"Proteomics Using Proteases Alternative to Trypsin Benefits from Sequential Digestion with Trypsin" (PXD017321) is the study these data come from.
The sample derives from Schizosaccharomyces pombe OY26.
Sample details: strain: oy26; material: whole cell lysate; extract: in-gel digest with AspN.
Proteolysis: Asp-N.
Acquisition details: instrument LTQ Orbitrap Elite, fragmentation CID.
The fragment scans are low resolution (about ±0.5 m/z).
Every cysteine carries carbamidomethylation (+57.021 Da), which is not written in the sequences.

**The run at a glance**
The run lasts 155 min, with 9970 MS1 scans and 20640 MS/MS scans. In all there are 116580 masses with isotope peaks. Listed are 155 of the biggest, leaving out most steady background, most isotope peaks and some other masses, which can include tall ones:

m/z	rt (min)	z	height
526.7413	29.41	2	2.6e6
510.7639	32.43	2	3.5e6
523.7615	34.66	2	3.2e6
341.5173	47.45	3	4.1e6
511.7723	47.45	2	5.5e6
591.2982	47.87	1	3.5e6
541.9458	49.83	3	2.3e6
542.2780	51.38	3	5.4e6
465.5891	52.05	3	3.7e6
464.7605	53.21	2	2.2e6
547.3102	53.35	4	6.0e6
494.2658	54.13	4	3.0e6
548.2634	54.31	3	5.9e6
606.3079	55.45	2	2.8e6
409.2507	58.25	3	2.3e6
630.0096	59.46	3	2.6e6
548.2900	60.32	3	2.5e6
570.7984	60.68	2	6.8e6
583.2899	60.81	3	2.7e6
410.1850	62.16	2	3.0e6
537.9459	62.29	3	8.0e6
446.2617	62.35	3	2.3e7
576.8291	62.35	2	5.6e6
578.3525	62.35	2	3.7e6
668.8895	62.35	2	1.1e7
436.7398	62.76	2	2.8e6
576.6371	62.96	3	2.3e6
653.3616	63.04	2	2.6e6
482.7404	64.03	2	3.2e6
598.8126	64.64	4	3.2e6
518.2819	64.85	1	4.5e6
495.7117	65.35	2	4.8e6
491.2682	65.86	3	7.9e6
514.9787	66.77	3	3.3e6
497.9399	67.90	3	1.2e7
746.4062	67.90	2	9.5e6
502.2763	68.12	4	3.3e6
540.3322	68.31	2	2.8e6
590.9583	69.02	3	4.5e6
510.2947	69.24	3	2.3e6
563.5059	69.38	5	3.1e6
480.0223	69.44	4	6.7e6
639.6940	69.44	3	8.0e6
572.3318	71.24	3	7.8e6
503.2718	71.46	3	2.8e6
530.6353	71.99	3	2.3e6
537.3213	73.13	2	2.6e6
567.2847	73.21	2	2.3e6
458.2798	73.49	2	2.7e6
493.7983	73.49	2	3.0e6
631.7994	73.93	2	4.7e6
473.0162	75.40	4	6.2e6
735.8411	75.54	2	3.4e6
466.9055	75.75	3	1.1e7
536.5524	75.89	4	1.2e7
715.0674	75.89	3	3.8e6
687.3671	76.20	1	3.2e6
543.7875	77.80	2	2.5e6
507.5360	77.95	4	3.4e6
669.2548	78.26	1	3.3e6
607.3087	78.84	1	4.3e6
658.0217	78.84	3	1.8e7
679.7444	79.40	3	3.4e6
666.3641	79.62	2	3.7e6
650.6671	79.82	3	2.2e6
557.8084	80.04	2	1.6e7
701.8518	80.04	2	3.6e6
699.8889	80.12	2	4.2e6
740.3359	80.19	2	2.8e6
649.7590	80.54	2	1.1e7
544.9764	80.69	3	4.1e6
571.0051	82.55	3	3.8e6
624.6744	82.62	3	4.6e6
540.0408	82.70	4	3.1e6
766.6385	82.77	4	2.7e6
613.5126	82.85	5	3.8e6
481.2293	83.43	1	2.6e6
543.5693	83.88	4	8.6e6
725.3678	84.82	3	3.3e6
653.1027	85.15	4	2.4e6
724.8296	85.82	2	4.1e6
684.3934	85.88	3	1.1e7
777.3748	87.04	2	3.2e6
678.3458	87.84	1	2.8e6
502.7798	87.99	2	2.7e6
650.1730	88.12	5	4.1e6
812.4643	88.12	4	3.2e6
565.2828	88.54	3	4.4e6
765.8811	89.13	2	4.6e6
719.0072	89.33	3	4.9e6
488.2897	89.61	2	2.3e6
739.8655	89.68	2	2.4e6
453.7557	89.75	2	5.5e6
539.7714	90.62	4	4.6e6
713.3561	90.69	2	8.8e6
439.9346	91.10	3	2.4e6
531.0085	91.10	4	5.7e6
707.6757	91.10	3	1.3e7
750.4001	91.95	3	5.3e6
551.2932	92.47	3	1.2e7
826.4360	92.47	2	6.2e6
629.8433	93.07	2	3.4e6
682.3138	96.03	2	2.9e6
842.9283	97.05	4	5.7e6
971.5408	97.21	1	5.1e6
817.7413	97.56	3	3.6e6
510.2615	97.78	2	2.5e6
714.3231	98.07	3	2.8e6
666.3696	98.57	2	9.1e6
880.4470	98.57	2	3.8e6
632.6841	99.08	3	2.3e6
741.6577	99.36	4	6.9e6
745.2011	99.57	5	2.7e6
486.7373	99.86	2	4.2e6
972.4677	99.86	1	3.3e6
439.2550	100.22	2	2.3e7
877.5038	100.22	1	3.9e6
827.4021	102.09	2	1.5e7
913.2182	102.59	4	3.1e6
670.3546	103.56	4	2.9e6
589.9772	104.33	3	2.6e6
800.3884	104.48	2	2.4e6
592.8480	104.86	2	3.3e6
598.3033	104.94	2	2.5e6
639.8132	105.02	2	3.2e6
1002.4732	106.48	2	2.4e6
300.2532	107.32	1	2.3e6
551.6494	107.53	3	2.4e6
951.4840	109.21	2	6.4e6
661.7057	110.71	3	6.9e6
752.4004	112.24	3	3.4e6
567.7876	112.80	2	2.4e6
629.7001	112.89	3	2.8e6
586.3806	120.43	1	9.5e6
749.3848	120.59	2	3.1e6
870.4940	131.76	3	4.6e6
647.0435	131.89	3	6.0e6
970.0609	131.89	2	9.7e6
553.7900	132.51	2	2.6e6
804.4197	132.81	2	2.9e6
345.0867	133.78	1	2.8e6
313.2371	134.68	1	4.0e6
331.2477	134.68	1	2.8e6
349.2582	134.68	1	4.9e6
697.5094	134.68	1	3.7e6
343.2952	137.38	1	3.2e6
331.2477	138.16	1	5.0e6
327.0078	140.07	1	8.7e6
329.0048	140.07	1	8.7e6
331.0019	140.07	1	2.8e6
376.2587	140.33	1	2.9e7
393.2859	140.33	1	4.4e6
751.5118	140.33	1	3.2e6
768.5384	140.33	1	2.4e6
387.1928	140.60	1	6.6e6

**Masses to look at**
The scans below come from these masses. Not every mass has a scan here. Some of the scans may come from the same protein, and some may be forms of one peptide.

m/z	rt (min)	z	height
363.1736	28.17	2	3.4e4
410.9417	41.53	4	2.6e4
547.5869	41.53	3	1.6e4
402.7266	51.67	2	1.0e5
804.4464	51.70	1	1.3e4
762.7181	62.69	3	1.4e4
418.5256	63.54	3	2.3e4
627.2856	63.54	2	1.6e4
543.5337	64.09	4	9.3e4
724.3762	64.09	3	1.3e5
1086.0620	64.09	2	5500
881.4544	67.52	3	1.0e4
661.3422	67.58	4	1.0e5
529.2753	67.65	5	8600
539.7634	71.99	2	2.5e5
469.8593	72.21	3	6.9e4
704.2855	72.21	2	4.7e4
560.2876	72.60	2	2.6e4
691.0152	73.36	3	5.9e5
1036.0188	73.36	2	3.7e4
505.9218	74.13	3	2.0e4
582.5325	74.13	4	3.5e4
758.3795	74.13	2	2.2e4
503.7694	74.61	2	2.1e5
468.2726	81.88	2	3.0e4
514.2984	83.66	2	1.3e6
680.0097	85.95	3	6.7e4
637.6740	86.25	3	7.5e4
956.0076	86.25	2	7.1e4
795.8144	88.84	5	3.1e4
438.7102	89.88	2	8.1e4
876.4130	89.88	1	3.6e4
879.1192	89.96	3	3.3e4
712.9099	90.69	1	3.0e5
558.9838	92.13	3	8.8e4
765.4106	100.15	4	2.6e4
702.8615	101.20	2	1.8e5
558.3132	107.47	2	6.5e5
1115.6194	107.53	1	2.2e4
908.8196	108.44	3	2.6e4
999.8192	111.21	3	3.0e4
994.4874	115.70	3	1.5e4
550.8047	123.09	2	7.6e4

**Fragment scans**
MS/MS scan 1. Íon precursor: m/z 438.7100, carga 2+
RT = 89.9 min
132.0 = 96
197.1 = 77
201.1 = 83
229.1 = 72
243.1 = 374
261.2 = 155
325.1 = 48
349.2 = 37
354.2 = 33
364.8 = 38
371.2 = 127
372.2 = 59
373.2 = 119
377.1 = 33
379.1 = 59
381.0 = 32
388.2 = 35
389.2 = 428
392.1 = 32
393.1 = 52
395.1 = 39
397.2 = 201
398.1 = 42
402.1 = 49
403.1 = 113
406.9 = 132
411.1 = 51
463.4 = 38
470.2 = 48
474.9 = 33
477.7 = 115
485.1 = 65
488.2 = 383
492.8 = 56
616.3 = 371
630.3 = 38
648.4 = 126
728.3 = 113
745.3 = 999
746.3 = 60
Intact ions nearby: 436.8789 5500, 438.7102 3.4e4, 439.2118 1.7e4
Assigned peaks: 132.0 y1 +L, 261.2 y2 +E, 648.4 y5 +CVQ, 229.1 b2 +DL, 616.3 b5 +CVQ, 745.3 b6 +E, 243.1 y2-H2O, 630.3 y5-H2O, 728.3 b6-NH3, 201.1 a2, 371.2 b3-H2O or y3-H2O, 389.2 y3 or b3, 488.2 y4 or b4, 746.3 b6 isotope
First choice: DLCVQEL [very high]
Source protein: Eukaryotic translation initiation factor 3 subunit B (SPAC25G10.08, Q10425)

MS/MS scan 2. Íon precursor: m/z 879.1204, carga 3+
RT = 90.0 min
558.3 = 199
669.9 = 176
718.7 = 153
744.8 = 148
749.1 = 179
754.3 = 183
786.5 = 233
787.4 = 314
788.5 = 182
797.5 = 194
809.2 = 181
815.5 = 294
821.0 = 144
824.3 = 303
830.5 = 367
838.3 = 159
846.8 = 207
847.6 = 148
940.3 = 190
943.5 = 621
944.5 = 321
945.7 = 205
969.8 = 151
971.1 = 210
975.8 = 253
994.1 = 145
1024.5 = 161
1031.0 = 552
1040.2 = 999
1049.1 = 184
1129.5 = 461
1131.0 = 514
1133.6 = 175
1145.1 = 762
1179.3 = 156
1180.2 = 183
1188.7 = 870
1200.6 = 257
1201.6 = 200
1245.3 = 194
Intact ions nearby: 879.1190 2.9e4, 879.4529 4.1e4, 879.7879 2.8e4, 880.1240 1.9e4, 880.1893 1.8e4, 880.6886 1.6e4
Assigned peaks: 558.3 y5, 815.5 y7 +KE, 943.5 y9 +GA, 1129.5 y10 +W, 1200.6 y11 +A, 1180.2 y22 2+, 718.7 b13 2+, 754.3 b14 2+ +A, 846.8 b15 2+ +W, 1145.1 b21 2+, 744.8 b14-H2O 2+, 787.4 b7-H2O or y22 3+, 944.5 y9 isotope, 1201.6 y11 isotope
First choice: [Acetyl]-SFEGKTITCKAAVAWGAKEPLSIE [high]
Source protein: Probable S-(hydroxymethyl)glutathione dehydrogenase 1 (SPBC1539.07c, P78870)

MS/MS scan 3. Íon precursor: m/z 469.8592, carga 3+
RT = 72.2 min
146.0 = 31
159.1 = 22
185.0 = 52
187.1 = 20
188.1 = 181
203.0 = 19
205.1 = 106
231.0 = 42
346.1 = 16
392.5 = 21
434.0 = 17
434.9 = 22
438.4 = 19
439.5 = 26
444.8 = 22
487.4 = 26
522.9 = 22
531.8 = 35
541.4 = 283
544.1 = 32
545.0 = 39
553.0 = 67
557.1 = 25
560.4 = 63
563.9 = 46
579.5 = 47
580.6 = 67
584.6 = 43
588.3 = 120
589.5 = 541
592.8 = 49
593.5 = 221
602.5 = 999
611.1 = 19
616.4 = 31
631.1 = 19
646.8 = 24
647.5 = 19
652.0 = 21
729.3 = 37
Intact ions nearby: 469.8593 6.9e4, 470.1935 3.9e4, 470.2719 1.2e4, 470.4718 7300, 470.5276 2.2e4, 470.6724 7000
Assigned peaks: 205.1 y1 +W, 531.8 y8 2+, 589.5 y9 2+ +D, 646.8 y10 2+ +D, 231.0 b2 +DD, 602.5 b10 2+, 187.1 y1-H2O, 188.1 y1-NH3, 159.1 Imm-W
First choice: DDDEGKHCFVW [very high]
Source protein: Eukaryotic translation initiation factor 3 subunit B (SPAC25G10.08, Q10425)

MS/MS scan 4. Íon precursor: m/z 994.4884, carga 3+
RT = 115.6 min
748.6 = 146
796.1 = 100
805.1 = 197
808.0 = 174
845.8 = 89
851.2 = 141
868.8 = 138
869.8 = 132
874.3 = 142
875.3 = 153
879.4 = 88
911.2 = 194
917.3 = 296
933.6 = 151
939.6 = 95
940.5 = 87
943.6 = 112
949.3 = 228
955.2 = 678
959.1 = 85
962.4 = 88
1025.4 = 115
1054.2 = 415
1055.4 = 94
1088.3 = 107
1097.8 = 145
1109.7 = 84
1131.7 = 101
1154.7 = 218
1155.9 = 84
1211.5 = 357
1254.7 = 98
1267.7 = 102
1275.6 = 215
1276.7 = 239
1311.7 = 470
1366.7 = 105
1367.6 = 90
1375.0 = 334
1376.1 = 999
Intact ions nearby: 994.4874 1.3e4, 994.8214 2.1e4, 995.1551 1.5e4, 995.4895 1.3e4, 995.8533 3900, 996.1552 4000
Assigned peaks: 875.3 y8, 748.6 b12 2+, 805.1 b13 2+ +I, 933.6 b15 2+ +QE, 1054.2 b17 2+ +QI, 1097.8 b18 2+ +S, 1154.7 b19 2+ +N, 1211.5 b20 2+ +L, 808.0 b20 3+, 1275.6 b21 2+ +E, 1375.0 b23 2+ +AQ, 955.2 b24 3+ +I, 796.1 b13-H2O 2+
First choice: DTKNRYCGQLQMIQEQISNLEAQIT [high]
Source protein: Keratin, type I cytoskeletal 9 (KRT9, P35527, Homo sapiens) (or a close relative), a common contaminant

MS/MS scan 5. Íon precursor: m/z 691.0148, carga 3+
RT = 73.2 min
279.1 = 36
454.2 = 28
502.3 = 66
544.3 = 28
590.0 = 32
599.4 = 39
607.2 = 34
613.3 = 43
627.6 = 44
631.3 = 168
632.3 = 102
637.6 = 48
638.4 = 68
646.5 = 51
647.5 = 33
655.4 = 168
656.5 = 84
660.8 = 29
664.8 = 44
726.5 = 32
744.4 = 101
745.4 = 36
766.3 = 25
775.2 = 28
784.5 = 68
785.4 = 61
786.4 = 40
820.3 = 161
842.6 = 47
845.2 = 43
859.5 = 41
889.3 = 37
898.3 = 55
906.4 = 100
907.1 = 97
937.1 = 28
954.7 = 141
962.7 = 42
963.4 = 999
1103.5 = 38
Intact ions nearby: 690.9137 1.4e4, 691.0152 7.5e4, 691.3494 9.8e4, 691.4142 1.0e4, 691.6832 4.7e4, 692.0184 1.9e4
Assigned peaks: 502.3 y4, 631.3 y5 +E, 744.4 y6 +L, 859.5 y7 +D, 544.3 y9 2+ +NN, 655.4 b6, 784.5 b7 +E, 906.4 b16 2+, 963.4 b17 2+ +I, 613.3 y5-H2O, 454.2 b4-NH3, 638.4 b6-NH3, 954.7 b17-NH3 2+, 656.5 b6 isotope, 745.4 y6 isotope
First choice: DKVQALEEANNDLENKIQ [very high]
Source protein: Keratin, type I cytoskeletal 9 (KRT9, P35527, Homo sapiens) (or a close relative), a common contaminant

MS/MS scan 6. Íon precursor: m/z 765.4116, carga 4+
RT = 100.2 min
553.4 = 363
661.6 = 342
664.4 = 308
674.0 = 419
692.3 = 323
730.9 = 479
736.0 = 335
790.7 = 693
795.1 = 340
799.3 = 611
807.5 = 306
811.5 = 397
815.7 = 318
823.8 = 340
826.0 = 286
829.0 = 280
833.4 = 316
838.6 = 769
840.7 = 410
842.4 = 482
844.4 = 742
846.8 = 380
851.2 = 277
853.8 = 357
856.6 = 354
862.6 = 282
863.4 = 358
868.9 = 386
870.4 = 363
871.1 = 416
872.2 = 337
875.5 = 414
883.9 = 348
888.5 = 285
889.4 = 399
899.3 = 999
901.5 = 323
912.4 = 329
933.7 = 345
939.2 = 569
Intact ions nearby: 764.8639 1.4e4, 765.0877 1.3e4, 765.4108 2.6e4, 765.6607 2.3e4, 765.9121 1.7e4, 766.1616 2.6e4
Assigned peaks: 664.4 y6, 795.1 y14 2+, 838.6 y15 2+ +S, 888.5 y16 2+ +V, 736.0 b13 2+, 862.6 y23-H2O 3+
First choice: DQIVVKDEEIDVSELEVKLNVTKPVGY [high]
Source protein: Eukaryotic translation initiation factor 3 subunit B (SPAC25G10.08, Q10425)

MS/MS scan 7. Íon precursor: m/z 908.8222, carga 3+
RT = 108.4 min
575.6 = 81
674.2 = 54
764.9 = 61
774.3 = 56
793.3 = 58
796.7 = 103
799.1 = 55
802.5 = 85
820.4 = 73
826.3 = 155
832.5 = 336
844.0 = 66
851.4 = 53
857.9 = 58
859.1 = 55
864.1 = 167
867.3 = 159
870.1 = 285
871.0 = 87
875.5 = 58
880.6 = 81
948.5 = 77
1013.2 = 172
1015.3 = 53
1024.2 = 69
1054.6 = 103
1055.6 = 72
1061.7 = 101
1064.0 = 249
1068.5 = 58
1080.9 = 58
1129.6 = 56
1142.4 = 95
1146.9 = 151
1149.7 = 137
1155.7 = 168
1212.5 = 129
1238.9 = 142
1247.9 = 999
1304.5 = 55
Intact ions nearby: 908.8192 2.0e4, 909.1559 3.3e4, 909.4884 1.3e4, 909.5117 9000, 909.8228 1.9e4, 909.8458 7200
Assigned peaks: 867.3 b16 2+, 948.5 b17 2+ +Y, 1013.2 b18 2+ +E, 1064.0 b19 2+ +T, 1155.7 b21 2+ +PS, 1212.5 b22 2+ +L, 1304.5 b24 2+ +AL, 870.1 b24 3+, 1054.6 b19-H2O 2+, 1146.9 b21-H2O 2+, 832.5 y23 3+ or b23 3+, 1238.9 b23-H2O 2+ or y23-H2O 2+, 1247.9 y23 2+ or b23 2+
First choice: DDKYLARVTVGQSISVYETPSLALV [high]
Source protein: Eukaryotic translation initiation factor 3 subunit B (SPAC25G10.08, Q10425)

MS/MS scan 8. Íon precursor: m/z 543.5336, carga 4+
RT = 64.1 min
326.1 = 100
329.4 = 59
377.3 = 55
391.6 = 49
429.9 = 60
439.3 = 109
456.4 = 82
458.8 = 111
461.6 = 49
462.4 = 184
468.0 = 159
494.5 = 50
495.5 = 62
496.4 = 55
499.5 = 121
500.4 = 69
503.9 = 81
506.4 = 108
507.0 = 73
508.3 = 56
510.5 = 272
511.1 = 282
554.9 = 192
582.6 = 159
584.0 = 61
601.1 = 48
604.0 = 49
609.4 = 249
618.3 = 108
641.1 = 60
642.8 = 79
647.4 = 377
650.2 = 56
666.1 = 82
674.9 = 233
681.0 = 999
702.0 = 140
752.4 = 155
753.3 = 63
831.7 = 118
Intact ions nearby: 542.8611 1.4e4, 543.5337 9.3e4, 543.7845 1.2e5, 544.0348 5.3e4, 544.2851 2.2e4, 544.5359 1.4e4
Assigned peaks: 831.7 b15 2+, 554.9 b15 3+, 647.4 b17 3+ +YN, 681.0 b18 3+ +T, 510.5 b10-H2O 2+ or y4, 752.4 y12 2+ or y6-H2O
First choice: DKKGPAAIQKNYSPYYNTI [very high]
Source protein: Keratin, type I cytoskeletal 9 (KRT9, P35527, Homo sapiens) (or a close relative), a common contaminant

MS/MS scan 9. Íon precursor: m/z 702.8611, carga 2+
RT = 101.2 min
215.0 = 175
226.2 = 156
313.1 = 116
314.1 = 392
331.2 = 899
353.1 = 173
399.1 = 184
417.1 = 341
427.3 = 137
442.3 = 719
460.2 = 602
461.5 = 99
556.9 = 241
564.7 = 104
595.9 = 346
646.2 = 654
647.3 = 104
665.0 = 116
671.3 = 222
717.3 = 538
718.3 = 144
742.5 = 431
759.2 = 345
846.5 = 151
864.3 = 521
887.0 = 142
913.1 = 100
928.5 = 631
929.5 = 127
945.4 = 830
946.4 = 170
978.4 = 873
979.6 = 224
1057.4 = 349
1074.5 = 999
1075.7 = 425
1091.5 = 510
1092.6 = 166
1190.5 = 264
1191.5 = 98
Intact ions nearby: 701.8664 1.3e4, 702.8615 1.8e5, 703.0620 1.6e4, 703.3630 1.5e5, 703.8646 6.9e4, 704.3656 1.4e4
Assigned peaks: 331.2 y3 +PKS, 460.2 y4 +E, 646.2 y5 +W, 717.3 y6 +A, 864.3 y7 +F, 978.4 y8 +N, 1091.5 y9 +L, 1190.5 y10 +V, 595.9 y10 2+, 215.0 b2 +DV, 314.1 b3 +V, 427.3 b4 +L, 945.4 b8, 1074.5 b9 +E, 313.1 y3-H2O, 671.3 b6-NH3, 1057.4 b9-NH3, 399.1 a4, 647.3 y5 isotope, 718.3 y6 isotope, 946.4 b8 isotope, 979.6 y8 isotope, 1075.7 b9 isotope, 1092.6 y9 isotope, 1191.5 y10 isotope
First choice: DVVLNFAWEPKS [very high]
Source protein: Eukaryotic translation initiation factor 3 subunit B (SPAC25G10.08, Q10425)

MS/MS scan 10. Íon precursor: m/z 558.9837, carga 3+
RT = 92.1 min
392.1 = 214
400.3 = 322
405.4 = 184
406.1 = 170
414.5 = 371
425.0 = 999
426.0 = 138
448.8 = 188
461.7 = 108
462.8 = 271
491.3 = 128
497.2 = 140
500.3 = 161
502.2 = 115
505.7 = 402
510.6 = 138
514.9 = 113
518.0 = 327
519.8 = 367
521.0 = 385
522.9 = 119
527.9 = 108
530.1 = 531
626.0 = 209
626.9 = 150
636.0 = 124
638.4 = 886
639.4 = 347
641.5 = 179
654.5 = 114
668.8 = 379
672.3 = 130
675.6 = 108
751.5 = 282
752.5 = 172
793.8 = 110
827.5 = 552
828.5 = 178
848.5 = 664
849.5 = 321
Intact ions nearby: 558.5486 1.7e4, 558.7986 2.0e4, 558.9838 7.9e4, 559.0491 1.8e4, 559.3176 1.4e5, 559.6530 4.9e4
Assigned peaks: 491.3 y4, 638.4 y5 +F, 751.5 y6 +I, 848.5 y7 +P, 425.0 y7 2+, 518.0 y8 2+ +W, 521.0 y13 3+, 641.5 b6, 827.5 b7 +W, 414.5 b7 2+, 462.8 b8 2+ +P, 519.8 b9 2+ +I, 793.8 b13 2+, 405.4 b7-H2O 2+, 639.4 y5 isotope, 752.5 y6 isotope, 828.5 b7 isotope, 849.5 y7 isotope
First choice: DGKKVIWPIFKWSA [very high]
Source protein: Eukaryotic translation initiation factor 3 subunit B (SPAC25G10.08, Q10425)

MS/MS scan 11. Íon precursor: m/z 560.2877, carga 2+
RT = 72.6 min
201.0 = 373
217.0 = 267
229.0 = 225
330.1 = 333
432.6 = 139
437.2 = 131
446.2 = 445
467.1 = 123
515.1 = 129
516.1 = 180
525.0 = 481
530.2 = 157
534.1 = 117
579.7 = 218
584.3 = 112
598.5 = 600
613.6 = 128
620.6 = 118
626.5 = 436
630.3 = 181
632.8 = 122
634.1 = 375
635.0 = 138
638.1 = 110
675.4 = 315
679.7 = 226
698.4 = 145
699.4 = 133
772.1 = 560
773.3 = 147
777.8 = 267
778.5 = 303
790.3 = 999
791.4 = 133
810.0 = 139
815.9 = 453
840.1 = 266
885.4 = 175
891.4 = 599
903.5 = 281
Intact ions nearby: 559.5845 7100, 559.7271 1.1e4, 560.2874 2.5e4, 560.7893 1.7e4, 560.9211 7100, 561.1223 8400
Assigned peaks: 217.0 y2 +PT, 790.3 y7, 891.4 y8 +T, 446.2 y8 2+, 229.0 b2 +DI, 885.4 b8-H2O, 201.0 a2, 330.1 b3 or y3, 791.4 y7 isotope
First choice: DITPEHPLPT [moderate]
Source protein: Thiamine-repressible acid phosphatase pho4 (pho4, Q01682), if the peptide is right

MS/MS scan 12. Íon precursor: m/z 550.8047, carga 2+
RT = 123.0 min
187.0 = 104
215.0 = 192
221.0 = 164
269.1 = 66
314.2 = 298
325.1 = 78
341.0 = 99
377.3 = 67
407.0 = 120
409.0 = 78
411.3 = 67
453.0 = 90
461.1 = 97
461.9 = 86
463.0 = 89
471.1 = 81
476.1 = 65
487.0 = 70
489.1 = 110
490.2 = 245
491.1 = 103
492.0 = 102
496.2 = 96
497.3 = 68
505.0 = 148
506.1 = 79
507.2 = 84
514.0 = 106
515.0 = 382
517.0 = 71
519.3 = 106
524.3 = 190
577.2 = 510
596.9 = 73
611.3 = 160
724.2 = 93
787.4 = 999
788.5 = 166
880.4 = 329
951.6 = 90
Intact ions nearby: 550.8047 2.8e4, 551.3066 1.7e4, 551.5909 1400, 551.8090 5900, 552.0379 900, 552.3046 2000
Assigned peaks: no ion series assigned
First choice: none found

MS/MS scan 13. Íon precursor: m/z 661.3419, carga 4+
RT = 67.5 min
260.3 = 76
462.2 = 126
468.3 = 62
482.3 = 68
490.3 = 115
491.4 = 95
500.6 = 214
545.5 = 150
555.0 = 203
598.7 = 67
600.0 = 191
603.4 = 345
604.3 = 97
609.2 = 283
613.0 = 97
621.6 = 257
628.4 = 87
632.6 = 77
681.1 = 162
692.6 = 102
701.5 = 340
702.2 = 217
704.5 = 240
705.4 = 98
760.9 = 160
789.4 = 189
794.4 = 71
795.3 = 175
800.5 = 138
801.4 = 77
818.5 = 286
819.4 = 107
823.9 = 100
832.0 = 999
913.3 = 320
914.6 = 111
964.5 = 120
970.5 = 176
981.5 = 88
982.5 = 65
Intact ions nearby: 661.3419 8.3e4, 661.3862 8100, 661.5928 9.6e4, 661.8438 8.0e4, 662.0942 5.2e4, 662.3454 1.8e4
Assigned peaks: 260.3 y2 +LK, 490.3 y4 +DD, 603.4 y5 +I, 704.5 y6 +T, 818.5 y7 +N, 981.5 y8 +Y, 701.5 b13 2+, 468.3 b13 3+, 500.6 b14 3+ +P, 913.3 b16 2+ +YY, 609.2 b16 3+, 970.5 b17 2+ +N, 964.5 y8-NH3, 692.6 b13-H2O 2+, 621.6 y10 2+ or y15 3+, 800.5 y7-H2O or y21 3+, 604.3 y5 isotope, 705.4 y6 isotope, 819.4 y7 isotope, 982.5 y8 isotope
First choice: DKKGPAAIQKNYSPYYNTIDDLK [high]
Source protein: Keratin, type I cytoskeletal 9 (KRT9, P35527, Homo sapiens) (or a close relative), a common contaminant

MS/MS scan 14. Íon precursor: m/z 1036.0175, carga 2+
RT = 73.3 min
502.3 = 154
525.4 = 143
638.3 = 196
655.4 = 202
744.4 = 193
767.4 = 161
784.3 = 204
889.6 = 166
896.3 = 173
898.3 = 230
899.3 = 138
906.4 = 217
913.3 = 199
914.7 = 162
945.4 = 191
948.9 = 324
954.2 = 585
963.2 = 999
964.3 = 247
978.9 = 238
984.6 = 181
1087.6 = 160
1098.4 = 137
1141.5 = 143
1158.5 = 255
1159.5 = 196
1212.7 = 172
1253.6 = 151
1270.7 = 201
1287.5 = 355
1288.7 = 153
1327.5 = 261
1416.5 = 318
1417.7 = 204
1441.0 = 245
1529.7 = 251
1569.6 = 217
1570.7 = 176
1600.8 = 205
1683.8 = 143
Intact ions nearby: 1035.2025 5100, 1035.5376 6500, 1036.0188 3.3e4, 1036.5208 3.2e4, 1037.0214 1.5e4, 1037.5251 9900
Same neutral mass as scan 5, at another charge and at about the same time. Shared peaks include scan 5's b6, b7, b16 2+, b17 2+, y4 and y6.
Assigned peaks: 502.3 y4, 744.4 y6 +LE, 1087.6 y9 +NND, 1158.5 y10 +A, 1287.5 y11 +E, 1416.5 y12 +E, 1529.7 y13 +L, 1600.8 y14 +A, 914.7 y16 2+ +VQ, 978.9 y17 2+ +K, 655.4 b6, 784.3 b7 +E, 913.3 b8 +E, 984.6 b9 +A, 1098.4 b10 +N, 1327.5 b12 +ND, 1569.6 b14 +LE, 1683.8 b15 +N, 906.4 b16 2+ +K, 963.2 b17 2+ +I, 1141.5 y10-NH3, 638.3 b6-NH3, 767.4 b7-NH3, 896.3 b8-NH3, 1159.5 y10 isotope, 1288.7 y11 isotope, 1417.7 y12 isotope, 1570.7 b14 isotope
First choice: DKVQALEEANNDLENKIQ [very high]
Source protein: Keratin, type I cytoskeletal 9 (KRT9, P35527, Homo sapiens) (or a close relative), a common contaminant

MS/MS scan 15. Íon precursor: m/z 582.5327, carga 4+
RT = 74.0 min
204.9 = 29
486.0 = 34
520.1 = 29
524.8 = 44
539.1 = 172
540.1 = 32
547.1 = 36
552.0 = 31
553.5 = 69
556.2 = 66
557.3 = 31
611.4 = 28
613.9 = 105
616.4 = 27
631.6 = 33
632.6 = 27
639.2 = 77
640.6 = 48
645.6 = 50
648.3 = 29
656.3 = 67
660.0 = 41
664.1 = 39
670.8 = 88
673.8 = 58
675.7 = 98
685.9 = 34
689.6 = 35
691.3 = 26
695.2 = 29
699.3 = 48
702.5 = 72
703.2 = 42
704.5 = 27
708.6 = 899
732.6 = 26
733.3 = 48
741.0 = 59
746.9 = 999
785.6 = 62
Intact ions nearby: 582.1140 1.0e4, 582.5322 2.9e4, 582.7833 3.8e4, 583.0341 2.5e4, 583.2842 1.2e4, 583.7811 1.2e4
Assigned peaks: 613.9 b14 3+, 675.7 b16 3+ +QG, 708.6 b17 3+ +V, 746.9 b18 3+ +D
First choice: DDFRIKFEM[Oxidation]EQNLRQGVDA [high]
Source protein: Keratin, type I cytoskeletal 9 (KRT9, P35527, Homo sapiens) (or a close relative), a common contaminant

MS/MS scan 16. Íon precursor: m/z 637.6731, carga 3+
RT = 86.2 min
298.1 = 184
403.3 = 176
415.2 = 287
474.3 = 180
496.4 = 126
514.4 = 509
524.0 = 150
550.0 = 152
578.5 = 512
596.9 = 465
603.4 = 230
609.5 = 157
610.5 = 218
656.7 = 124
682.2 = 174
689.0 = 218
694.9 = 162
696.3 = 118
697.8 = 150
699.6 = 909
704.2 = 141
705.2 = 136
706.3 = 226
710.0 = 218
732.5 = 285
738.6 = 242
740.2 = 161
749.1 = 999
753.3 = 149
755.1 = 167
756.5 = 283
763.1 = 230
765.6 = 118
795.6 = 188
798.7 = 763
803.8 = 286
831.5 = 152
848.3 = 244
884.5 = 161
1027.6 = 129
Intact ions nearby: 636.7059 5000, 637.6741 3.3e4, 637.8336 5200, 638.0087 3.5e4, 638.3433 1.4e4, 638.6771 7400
Assigned peaks: 403.3 y3 +KQQ, 474.3 y4 +A, 603.4 y5 +E, 732.5 y6 +E, 831.5 y7 +V, 1027.6 y9 +PV, 550.0 y10 2+ +A, 578.5 y11 2+ +G, 699.6 y13 2+ +IE, 749.1 y14 2+ +V, 798.7 y15 2+ +V, 848.3 y16 2+ +V, 415.2 b4, 756.5 b7 +VIE, 884.5 b9 +GA, 755.1 b15 2+, 298.1 b3-H2O, 496.4 b5-H2O, 738.6 b7-H2O, 514.4 b5 or y9 2+
First choice: DTVVVIEGAPVVEEAKQQ [very high]
Source protein: Eukaryotic translation initiation factor 3 subunit B (SPAC25G10.08, Q10425)

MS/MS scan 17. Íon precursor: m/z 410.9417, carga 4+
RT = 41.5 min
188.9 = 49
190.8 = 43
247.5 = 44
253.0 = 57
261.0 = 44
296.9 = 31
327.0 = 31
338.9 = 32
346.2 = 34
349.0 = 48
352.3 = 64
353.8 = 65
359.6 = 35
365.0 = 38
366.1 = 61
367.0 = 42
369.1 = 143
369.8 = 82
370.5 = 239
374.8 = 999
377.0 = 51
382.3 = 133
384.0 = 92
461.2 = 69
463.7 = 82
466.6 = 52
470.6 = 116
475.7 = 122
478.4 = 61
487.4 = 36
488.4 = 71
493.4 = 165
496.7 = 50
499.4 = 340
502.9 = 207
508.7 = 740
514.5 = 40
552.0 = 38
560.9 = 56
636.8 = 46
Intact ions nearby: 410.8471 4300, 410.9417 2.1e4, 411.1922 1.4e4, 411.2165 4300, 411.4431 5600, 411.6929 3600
Assigned peaks: 377.0 y3 +CVV, 560.9 y9 2+, 463.7 y11 3+ +MH, 253.0 b2 +DH, 384.0 b3 +M, 475.7 b11 3+, 508.7 b12 3+ +V, 366.1 b3-H2O
First choice: DHMHEGKCIRCVV [very high]
Source protein: Probable S-(hydroxymethyl)glutathione dehydrogenase 1 (SPBC1539.07c, P78870)

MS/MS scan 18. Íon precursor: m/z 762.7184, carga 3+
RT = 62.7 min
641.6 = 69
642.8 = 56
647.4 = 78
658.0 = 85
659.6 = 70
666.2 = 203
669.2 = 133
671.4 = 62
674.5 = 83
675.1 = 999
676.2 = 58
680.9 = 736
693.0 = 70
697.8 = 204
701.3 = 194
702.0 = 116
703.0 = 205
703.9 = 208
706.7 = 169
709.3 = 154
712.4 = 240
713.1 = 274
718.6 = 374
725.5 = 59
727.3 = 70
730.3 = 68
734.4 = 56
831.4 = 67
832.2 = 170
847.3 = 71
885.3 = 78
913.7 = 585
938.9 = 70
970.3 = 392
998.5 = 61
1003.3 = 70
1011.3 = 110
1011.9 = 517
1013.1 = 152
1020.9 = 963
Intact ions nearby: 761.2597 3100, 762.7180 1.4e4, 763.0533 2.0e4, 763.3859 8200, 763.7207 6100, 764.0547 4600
Assigned peaks: 885.3 y7, 658.0 b12 2+, 701.3 b13 2+ +S, 831.4 b15 2+ +PY, 970.3 b17 2+ +YN, 1020.9 b18 2+ +T
First choice: DKKGPAAIQKNYSPYYNTID [high]
Source protein: Keratin, type I cytoskeletal 9 (KRT9, P35527, Homo sapiens) (or a close relative), a common contaminant

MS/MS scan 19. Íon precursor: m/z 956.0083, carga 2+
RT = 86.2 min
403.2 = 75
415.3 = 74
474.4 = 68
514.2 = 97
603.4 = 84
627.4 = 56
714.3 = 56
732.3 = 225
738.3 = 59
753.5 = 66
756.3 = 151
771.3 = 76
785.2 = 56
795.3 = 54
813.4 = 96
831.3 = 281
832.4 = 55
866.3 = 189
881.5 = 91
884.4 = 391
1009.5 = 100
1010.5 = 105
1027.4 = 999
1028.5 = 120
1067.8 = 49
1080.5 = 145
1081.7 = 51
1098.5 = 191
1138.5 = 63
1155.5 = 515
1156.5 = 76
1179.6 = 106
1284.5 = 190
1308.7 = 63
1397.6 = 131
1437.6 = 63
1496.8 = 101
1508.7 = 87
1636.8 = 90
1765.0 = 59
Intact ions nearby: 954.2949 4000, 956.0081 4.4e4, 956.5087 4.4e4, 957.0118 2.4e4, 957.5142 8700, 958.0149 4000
The same neutral mass as scan 16, in a different charge state and at about the same time. Shared peaks include scan 16's b4, b7, b9, y3, y5, y6, y7 and y9.
Assigned peaks: 403.2 y3 +KQQ, 603.4 y5 +EA, 732.3 y6 +E, 831.3 y7 +V, 1027.4 y9 +PV, 1098.5 y10 +A, 1155.5 y11 +G, 1284.5 y12 +E, 1397.6 y13 +I, 1496.8 y14 +V, 415.3 b4, 514.2 b5 +V, 627.4 b6 +I, 756.3 b7 +E, 813.4 b8 +G, 884.4 b9 +A, 1080.5 b11 +PV, 1179.6 b12 +V, 1308.7 b13 +E, 1437.6 b14 +E, 1508.7 b15 +A, 1636.8 b16 +K, 1765.0 b17 +Q, 714.3 y6-H2O, 1009.5 y9-H2O, 1010.5 y9-NH3, 1138.5 y11-NH3, 738.3 b7-H2O, 795.3 b8-H2O, 866.3 b9-H2O, 785.2 a8, 832.4 y7 isotope, 1028.5 y9 isotope, 1081.7 b11 isotope, 1156.5 y11 isotope
First choice: DTVVVIEGAPVVEEAKQQ [very high]
Source protein: Eukaryotic translation initiation factor 3 subunit B (SPAC25G10.08, Q10425)

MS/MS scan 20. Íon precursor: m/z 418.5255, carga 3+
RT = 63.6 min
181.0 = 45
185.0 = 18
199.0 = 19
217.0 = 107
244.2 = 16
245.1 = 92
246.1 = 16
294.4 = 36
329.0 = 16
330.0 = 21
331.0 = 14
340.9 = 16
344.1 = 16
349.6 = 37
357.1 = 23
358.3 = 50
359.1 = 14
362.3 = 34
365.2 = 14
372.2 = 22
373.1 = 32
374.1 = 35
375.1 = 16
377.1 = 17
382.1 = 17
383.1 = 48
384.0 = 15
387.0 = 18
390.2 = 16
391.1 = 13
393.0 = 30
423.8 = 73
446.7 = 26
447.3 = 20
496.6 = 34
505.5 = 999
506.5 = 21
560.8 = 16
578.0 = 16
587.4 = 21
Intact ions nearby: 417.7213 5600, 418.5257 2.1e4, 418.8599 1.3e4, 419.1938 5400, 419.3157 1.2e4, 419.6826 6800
Assigned peaks: 587.4 y5, 294.4 y5 2+, 358.3 y6 2+ +Q, 423.8 y7 2+ +M, 505.5 y8 2+ +Y, 245.1 b2 +DE, 217.0 a2
First choice: DEYMQGHFKV [very high]
Source protein: Probable S-(hydroxymethyl)glutathione dehydrogenase 1 (SPBC1539.07c, P78870)

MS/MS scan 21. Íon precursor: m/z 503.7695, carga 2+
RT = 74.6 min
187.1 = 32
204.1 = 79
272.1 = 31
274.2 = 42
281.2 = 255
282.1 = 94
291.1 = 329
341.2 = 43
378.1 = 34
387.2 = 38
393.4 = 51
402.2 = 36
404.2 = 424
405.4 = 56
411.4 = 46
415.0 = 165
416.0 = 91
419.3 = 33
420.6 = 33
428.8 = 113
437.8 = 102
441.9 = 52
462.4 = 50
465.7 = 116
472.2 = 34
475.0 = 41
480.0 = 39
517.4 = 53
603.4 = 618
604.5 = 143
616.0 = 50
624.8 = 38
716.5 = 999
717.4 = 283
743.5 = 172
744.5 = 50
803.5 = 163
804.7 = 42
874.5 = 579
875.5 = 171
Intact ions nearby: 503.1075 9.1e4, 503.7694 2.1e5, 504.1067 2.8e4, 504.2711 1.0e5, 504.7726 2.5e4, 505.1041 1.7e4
Assigned peaks: 204.1 y2 +AN, 291.1 y3 +S, 404.2 y4 +I, 517.4 y5 +I, 272.1 b2 +DR, 419.3 b3 +F, 603.4 b5 +AI, 716.5 b6 +I, 803.5 b7 +S, 874.5 b8 +A, 187.1 y2-NH3, 274.2 y3-NH3, 387.2 y4-NH3, 402.2 b3-NH3, 472.2 b4-H2O, 428.8 b8-H2O 2+, 462.4 a4, 405.4 y4 isotope, 604.5 b5 isotope, 804.7 b7 isotope, 875.5 b8 isotope
First choice: DRFAIISAN [very high]
Source protein: Eukaryotic translation initiation factor 3 subunit B (SPAC25G10.08, Q10425)

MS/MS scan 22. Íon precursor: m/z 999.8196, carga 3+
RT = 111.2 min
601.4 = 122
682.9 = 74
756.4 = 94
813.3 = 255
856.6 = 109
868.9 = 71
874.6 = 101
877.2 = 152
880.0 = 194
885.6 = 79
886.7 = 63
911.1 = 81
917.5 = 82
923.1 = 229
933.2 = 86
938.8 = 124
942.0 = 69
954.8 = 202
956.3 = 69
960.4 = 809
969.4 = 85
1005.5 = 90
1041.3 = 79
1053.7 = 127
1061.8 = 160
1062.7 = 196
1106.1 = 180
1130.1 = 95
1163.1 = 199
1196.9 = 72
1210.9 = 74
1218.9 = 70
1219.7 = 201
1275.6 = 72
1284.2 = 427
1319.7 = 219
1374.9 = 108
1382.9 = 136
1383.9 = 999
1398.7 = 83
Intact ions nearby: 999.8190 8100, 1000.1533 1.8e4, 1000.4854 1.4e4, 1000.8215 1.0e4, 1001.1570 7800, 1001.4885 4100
Assigned peaks: 682.9 b11 2+, 756.4 b12 2+ +M[Oxidation], 877.2 b14 2+ +IQ, 1005.5 b16 2+ +EQ, 880.0 b22 3+, 960.4 b24 3+ +QI, 813.3 b20 3+ or b13 2+
First choice: DTKNRYCGQLQM[Oxidation]IQEQISNLEAQIT [high]
Source protein: Keratin, type I cytoskeletal 9 (KRT9, P35527, Homo sapiens) (or a close relative), a common contaminant

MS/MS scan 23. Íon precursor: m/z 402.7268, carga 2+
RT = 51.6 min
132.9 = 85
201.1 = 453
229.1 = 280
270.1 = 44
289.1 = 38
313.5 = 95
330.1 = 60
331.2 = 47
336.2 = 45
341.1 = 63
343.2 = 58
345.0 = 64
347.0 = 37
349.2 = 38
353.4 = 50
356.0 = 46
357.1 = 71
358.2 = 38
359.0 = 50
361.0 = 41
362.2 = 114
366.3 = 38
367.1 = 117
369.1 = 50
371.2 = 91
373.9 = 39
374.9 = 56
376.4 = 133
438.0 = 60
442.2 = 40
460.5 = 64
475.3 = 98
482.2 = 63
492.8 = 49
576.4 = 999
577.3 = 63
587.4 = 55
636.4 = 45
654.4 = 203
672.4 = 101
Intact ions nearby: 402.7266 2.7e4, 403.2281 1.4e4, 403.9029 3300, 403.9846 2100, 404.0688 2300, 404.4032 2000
Assigned peaks: 132.9 y1 +N, 347.0 y3 +TL, 475.3 y4 +K, 576.4 y5 +T, 229.1 b2 +DL, 672.4 b6, 654.4 b6-H2O, 201.1 a2, 577.3 y5 isotope
First choice: DLTKTLN [high]
Source protein: Keratin, type I cytoskeletal 9 (KRT9, P35527, Homo sapiens) (or a close relative), a common contaminant

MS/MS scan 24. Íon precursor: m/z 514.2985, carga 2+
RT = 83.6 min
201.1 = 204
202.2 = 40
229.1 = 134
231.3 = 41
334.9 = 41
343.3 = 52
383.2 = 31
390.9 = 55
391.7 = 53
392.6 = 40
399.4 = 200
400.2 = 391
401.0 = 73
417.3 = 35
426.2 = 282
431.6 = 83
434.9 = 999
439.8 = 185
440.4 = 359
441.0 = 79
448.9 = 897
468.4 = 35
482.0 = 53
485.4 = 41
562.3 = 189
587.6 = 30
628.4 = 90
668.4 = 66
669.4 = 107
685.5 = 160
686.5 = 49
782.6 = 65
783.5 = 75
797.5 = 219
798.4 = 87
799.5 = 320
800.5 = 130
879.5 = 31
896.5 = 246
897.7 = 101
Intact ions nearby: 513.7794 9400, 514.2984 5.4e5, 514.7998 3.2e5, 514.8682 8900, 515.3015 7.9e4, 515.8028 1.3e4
Assigned peaks: 231.3 y2 +VL, 628.4 y5 +LRQ, 685.5 y6 +G, 799.5 y7 +N, 229.1 b2 +DI, 400.2 b4 +NG, 669.4 b6 +LR, 797.5 b7 +Q, 399.4 b7 2+, 896.5 b8 +V, 448.9 b8 2+, 668.4 y6-NH3, 383.2 b4-NH3, 879.5 b8-NH3, 201.1 a2, 686.5 y6 isotope, 798.4 b7 isotope, 800.5 y7 isotope, 897.7 b8 isotope
First choice: DINGLRQVL [very high]
Source protein: Keratin, type I cytoskeletal 9 (KRT9, P35527, Homo sapiens) (or a close relative), a common contaminant

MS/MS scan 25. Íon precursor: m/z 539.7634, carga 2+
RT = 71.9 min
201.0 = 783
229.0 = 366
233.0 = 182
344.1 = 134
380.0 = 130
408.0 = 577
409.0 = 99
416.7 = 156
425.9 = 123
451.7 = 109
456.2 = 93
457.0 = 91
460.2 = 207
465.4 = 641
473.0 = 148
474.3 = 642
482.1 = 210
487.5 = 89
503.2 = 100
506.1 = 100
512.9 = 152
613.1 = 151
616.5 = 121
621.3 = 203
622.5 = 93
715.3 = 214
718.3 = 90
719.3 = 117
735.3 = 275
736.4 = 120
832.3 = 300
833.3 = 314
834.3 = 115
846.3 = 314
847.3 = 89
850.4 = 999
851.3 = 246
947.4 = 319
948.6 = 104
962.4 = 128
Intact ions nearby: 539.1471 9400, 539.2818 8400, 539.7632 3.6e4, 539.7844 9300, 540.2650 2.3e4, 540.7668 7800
Assigned peaks: 233.0 y2 +TL, 621.3 y5 +TRM, 735.3 y6 +N, 850.4 y7 +D, 425.9 y7 2+, 229.0 b2 +DI, 344.1 b3 +D, 715.3 b6 +NTR, 846.3 b7 +M, 947.4 b8 +T, 474.3 b8 2+, 503.2 y4-NH3, 718.3 y6-NH3, 833.3 y7-NH3, 201.0 a2, 736.4 y6 isotope, 834.3 y7-NH3 isotope, 847.3 b7 isotope, 851.3 y7 isotope
First choice: DIDNTRMTL [very high]
Source protein: Keratin, type I cytoskeletal 9 (KRT9, P35527, Homo sapiens) (or a close relative), a common contaminant

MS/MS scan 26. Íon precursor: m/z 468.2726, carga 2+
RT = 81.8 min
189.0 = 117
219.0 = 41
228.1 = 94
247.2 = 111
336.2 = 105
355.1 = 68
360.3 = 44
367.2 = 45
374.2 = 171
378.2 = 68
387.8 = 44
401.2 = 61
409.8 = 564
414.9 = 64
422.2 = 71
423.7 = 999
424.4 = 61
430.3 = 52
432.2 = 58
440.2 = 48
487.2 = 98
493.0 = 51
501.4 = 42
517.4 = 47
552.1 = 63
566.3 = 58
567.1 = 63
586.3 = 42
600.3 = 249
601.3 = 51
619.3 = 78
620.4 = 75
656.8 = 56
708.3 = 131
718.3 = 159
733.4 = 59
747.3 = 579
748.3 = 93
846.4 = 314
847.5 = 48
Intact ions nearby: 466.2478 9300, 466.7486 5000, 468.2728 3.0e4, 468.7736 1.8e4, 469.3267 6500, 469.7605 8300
Assigned peaks: 189.0 y2 +VA, 336.2 y3 +F, 708.3 y6 +VCL, 228.1 b2 +VK, 487.2 b4 +VC, 600.3 b5 +L, 747.3 b6 +F, 374.2 b6 2+, 846.4 b7 +V, 423.7 b7 2+, 601.3 b5 isotope, 748.3 b6 isotope, 847.5 b7 isotope
First choice: VKVCLFVA [very high]
Source protein: Glutathione-independent glyoxalase DJ-1 (hsp3106, Q10356)

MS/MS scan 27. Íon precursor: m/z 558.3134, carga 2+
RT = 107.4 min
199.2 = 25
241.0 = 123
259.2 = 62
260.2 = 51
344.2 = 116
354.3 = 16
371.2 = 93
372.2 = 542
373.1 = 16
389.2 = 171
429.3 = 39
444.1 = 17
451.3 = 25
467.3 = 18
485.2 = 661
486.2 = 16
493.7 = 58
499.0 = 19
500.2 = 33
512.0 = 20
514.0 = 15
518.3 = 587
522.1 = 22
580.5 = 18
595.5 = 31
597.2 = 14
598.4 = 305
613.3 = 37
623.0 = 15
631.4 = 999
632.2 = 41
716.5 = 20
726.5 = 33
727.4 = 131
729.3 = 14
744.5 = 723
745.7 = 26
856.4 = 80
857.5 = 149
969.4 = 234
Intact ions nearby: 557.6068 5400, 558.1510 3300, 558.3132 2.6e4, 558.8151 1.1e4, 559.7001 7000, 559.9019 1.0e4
Assigned peaks: 389.2 y3 +EIK, 518.3 y4 +E, 631.4 y5 +I, 744.5 y6 +L, 857.5 y7 +I, 429.3 y7 2+, 493.7 y8 2+ +E, 259.2 b2 +[Acetyl]-SE, 372.2 b3 +I, 485.2 b4 +L, 598.4 b5 +I, 727.4 b6 +E, 856.4 b7 +E, 969.4 b8 +I, 371.2 y3-H2O, 500.2 y4-H2O, 613.3 y5-H2O, 726.5 y6-H2O, 241.0 b2-H2O, 344.2 a3, 373.1 b3 isotope, 486.2 b4 isotope, 632.2 y5 isotope, 745.7 y6 isotope
First choice: [Acetyl]-SEILIEEIK [very high]
Source protein: Eukaryotic translation initiation factor 3 subunit B (SPAC25G10.08, Q10425)

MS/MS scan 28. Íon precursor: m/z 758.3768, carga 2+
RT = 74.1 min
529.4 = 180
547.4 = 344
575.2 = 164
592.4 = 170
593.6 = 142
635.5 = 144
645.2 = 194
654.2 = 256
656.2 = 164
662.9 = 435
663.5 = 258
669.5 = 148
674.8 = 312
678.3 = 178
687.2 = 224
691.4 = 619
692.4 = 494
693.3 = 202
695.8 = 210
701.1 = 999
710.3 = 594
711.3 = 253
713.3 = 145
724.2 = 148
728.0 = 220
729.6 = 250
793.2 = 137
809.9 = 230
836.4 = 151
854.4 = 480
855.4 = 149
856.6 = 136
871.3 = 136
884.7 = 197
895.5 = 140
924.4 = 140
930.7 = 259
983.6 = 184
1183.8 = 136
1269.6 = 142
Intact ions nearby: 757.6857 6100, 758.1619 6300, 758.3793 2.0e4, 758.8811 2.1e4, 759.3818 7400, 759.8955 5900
Assigned peaks: 924.4 y8, 592.4 b5, 691.4 b6 +V, 854.4 b7 +Y, 1269.6 b11, 575.2 b5-NH3, 836.4 b7-H2O, 701.1 y12 2+ or b12 2+, 855.4 b7 isotope
First choice: DKYNAVYKSLSMP [high]
Source protein: Glutathione-independent glyoxalase DJ-1 (hsp3106, Q10356)

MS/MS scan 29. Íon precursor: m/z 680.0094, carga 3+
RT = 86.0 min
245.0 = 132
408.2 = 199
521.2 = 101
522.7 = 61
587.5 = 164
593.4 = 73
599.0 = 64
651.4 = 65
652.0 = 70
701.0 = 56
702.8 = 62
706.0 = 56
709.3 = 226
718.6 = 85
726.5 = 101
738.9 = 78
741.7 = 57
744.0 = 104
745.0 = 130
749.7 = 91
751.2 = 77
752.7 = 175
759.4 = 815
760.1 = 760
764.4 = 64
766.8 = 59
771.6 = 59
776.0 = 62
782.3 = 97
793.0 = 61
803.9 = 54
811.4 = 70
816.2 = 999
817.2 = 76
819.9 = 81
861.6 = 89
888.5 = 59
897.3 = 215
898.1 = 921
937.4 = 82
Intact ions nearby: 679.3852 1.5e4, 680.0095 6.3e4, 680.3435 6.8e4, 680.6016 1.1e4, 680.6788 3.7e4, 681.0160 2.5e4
Assigned peaks: 522.7 y9 2+, 587.5 y10 2+ +E, 652.0 y11 2+ +E, 709.3 y12 2+ +N, 759.4 y13 2+ +T, 816.2 y14 2+ +I, 897.3 y15 2+ +Y, 245.0 b2 +DE, 408.2 b3 +Y, 521.2 b4 +I, 937.4 b16 2+, 888.5 y15-H2O 2+
First choice: DEYITNEEPLKNINKAF [very high]
Source protein: Probable S-(hydroxymethyl)glutathione dehydrogenase 1 (SPBC1539.07c, P78870)

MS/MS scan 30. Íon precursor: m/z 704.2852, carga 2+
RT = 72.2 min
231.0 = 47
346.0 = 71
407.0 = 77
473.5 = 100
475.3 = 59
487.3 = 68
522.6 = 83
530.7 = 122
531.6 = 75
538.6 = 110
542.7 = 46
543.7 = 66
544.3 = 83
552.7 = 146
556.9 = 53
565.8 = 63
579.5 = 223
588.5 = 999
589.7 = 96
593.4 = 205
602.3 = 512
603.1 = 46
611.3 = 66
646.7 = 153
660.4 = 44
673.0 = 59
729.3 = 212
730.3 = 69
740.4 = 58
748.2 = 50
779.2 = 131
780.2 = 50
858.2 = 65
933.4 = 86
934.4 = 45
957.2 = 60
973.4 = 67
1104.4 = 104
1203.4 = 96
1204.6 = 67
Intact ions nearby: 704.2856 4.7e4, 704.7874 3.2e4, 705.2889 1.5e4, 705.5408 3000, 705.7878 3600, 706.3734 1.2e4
Same neutral mass as scan 3, in a different charge state and at about the same time. The peaks in common include that scan's b2, b10 2+ and y10 2+.
Assigned peaks: 611.3 y4, 748.2 y5 +H, 933.4 y7 +GK, 646.7 y10 2+ +DDE, 231.0 b2 +DD, 346.0 b3 +D, 660.4 b6 +EGK, 957.2 b8 +HC, 1104.4 b9 +F, 552.7 b9 2+, 1203.4 b10 +V, 602.3 b10 2+, 522.6 y8-H2O 2+, 779.2 b7-H2O, 593.4 b10-H2O 2+ or y4-H2O, 934.4 y7 isotope, 1204.6 b10 isotope
First choice: DDDEGKHCFVW [very high]
Source protein: Eukaryotic translation initiation factor 3 subunit B (SPAC25G10.08, Q10425)

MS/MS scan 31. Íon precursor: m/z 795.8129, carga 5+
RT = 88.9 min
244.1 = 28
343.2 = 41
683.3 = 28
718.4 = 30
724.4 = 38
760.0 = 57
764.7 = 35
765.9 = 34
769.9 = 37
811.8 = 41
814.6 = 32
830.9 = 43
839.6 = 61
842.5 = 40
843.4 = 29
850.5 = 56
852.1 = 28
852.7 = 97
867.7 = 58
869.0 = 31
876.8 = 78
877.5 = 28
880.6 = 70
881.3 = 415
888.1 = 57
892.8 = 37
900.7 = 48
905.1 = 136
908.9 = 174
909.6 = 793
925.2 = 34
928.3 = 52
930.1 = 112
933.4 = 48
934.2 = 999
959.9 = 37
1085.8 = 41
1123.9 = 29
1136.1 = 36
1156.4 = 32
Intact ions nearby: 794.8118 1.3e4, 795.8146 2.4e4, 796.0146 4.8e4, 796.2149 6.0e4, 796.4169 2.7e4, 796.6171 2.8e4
Assigned peaks: 933.4 y7, 909.6 y15 2+, 244.1 b2 +DQ, 343.2 b3 +V
First choice: DQVLNSTNVKTNLSFYGFEQKKNTPSTFRHIITF [high]
Source protein: Eukaryotic translation initiation factor 3 subunit B (SPAC25G10.08, Q10425)

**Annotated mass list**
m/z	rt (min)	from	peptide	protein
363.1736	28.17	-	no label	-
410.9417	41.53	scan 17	DHMHEGKCIRCVV	SPBC1539.07c
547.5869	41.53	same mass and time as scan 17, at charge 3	DHMHEGKCIRCVV	SPBC1539.07c
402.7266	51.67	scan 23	DLTKTLN	KRT9 of Homo sapiens (or a close relative), a contaminant
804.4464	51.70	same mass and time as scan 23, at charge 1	DLTKTLN	KRT9 of Homo sapiens (or a close relative), a contaminant
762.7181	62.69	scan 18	DKKGPAAIQKNYSPYYNTID	KRT9 of Homo sapiens (or a close relative), a contaminant
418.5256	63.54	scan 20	DEYMQGHFKV	SPBC1539.07c
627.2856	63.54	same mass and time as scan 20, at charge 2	DEYMQGHFKV	SPBC1539.07c
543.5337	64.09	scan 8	DKKGPAAIQKNYSPYYNTI	KRT9 of Homo sapiens (or a close relative), a contaminant
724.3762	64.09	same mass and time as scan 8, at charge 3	DKKGPAAIQKNYSPYYNTI	KRT9 of Homo sapiens (or a close relative), a contaminant
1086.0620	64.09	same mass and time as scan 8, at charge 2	DKKGPAAIQKNYSPYYNTI	KRT9 of Homo sapiens (or a close relative), a contaminant
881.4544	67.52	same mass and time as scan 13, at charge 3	DKKGPAAIQKNYSPYYNTIDDLK	KRT9 of Homo sapiens (or a close relative), a contaminant
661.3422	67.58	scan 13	DKKGPAAIQKNYSPYYNTIDDLK	KRT9 of Homo sapiens (or a close relative), a contaminant
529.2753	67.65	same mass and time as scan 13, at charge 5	DKKGPAAIQKNYSPYYNTIDDLK	KRT9 of Homo sapiens (or a close relative), a contaminant
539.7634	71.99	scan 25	DIDNTRMTL	KRT9 of Homo sapiens (or a close relative), a contaminant
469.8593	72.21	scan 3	DDDEGKHCFVW	SPAC25G10.08
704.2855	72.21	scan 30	DDDEGKHCFVW	SPAC25G10.08
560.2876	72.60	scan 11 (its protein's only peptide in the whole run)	DITPEHPLPT (uncertain)	pho4, if the peptide is right (rests on one peptide)
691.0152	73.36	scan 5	DKVQALEEANNDLENKIQ	KRT9 of Homo sapiens (or a close relative), a contaminant
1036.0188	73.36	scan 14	DKVQALEEANNDLENKIQ	KRT9 of Homo sapiens (or a close relative), a contaminant
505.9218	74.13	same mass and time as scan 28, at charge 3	DKYNAVYKSLSMP	hsp3106
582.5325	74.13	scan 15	DDFRIKFEM[Oxidation]EQNLRQGVDA	KRT9 of Homo sapiens (or a close relative), a contaminant
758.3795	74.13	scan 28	DKYNAVYKSLSMP	hsp3106
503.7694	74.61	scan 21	DRFAIISAN	SPAC25G10.08
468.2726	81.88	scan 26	VKVCLFVA	hsp3106
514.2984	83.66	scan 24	DINGLRQVL	KRT9 of Homo sapiens (or a close relative), a contaminant
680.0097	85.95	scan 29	DEYITNEEPLKNINKAF	SPBC1539.07c
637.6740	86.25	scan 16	DTVVVIEGAPVVEEAKQQ	SPAC25G10.08
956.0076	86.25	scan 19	DTVVVIEGAPVVEEAKQQ	SPAC25G10.08
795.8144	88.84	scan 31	DQVLNSTNVKTNLSFYGFEQKKNTPSTFRHIITF	SPAC25G10.08
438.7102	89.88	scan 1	DLCVQEL	SPAC25G10.08
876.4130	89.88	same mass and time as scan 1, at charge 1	DLCVQEL	SPAC25G10.08
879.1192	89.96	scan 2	[Acetyl]-SFEGKTITCKAAVAWGAKEPLSIE	SPBC1539.07c
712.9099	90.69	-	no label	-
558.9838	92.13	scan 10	DGKKVIWPIFKWSA	SPAC25G10.08
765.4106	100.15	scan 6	DQIVVKDEEIDVSELEVKLNVTKPVGY	SPAC25G10.08
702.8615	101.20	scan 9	DVVLNFAWEPKS	SPAC25G10.08
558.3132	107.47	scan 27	[Acetyl]-SEILIEEIK	SPAC25G10.08
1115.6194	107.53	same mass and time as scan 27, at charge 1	[Acetyl]-SEILIEEIK	SPAC25G10.08
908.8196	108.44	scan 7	DDKYLARVTVGQSISVYETPSLALV	SPAC25G10.08
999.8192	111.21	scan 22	DTKNRYCGQLQM[Oxidation]IQEQISNLEAQIT	KRT9 of Homo sapiens (or a close relative), a contaminant
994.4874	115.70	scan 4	DTKNRYCGQLQMIQEQISNLEAQIT	KRT9 of Homo sapiens (or a close relative), a contaminant
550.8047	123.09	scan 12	no label	-

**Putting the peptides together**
- Scans 1, 3, 6, 7, 9, 10, 16, 19, 21, 27, 30 and 31: 10 peptides of Eukaryotic translation initiation factor 3 subunit B (SPAC25G10.08, Q10425). These scans cover residues 2-55, 105-111, 272-282, 304-342 and 457-511 of its 725 residues.
- Scans 2, 17, 20 and 29: 4 peptides of Probable S-(hydroxymethyl)glutathione dehydrogenase 1 (SPBC1539.07c, P78870). These scans cover residues 2-25 and 334-373 of its 378 residues.
- Scans 4, 5, 8, 13, 14, 15, 18, 22, 23, 24 and 25: 9 peptides of Keratin, type I cytoskeletal 9 (KRT9, P35527, Homo sapiens), a common contaminant. These scans cover residues 169-186, 190-212, 228-264, 318-324 and 400-424 of its 623 residues.
- Scans 26 and 28: 2 peptides of Glutathione-independent glyoxalase DJ-1 (hsp3106, Q10356). These scans cover residues 2-9 and 179-191 of its 191 residues.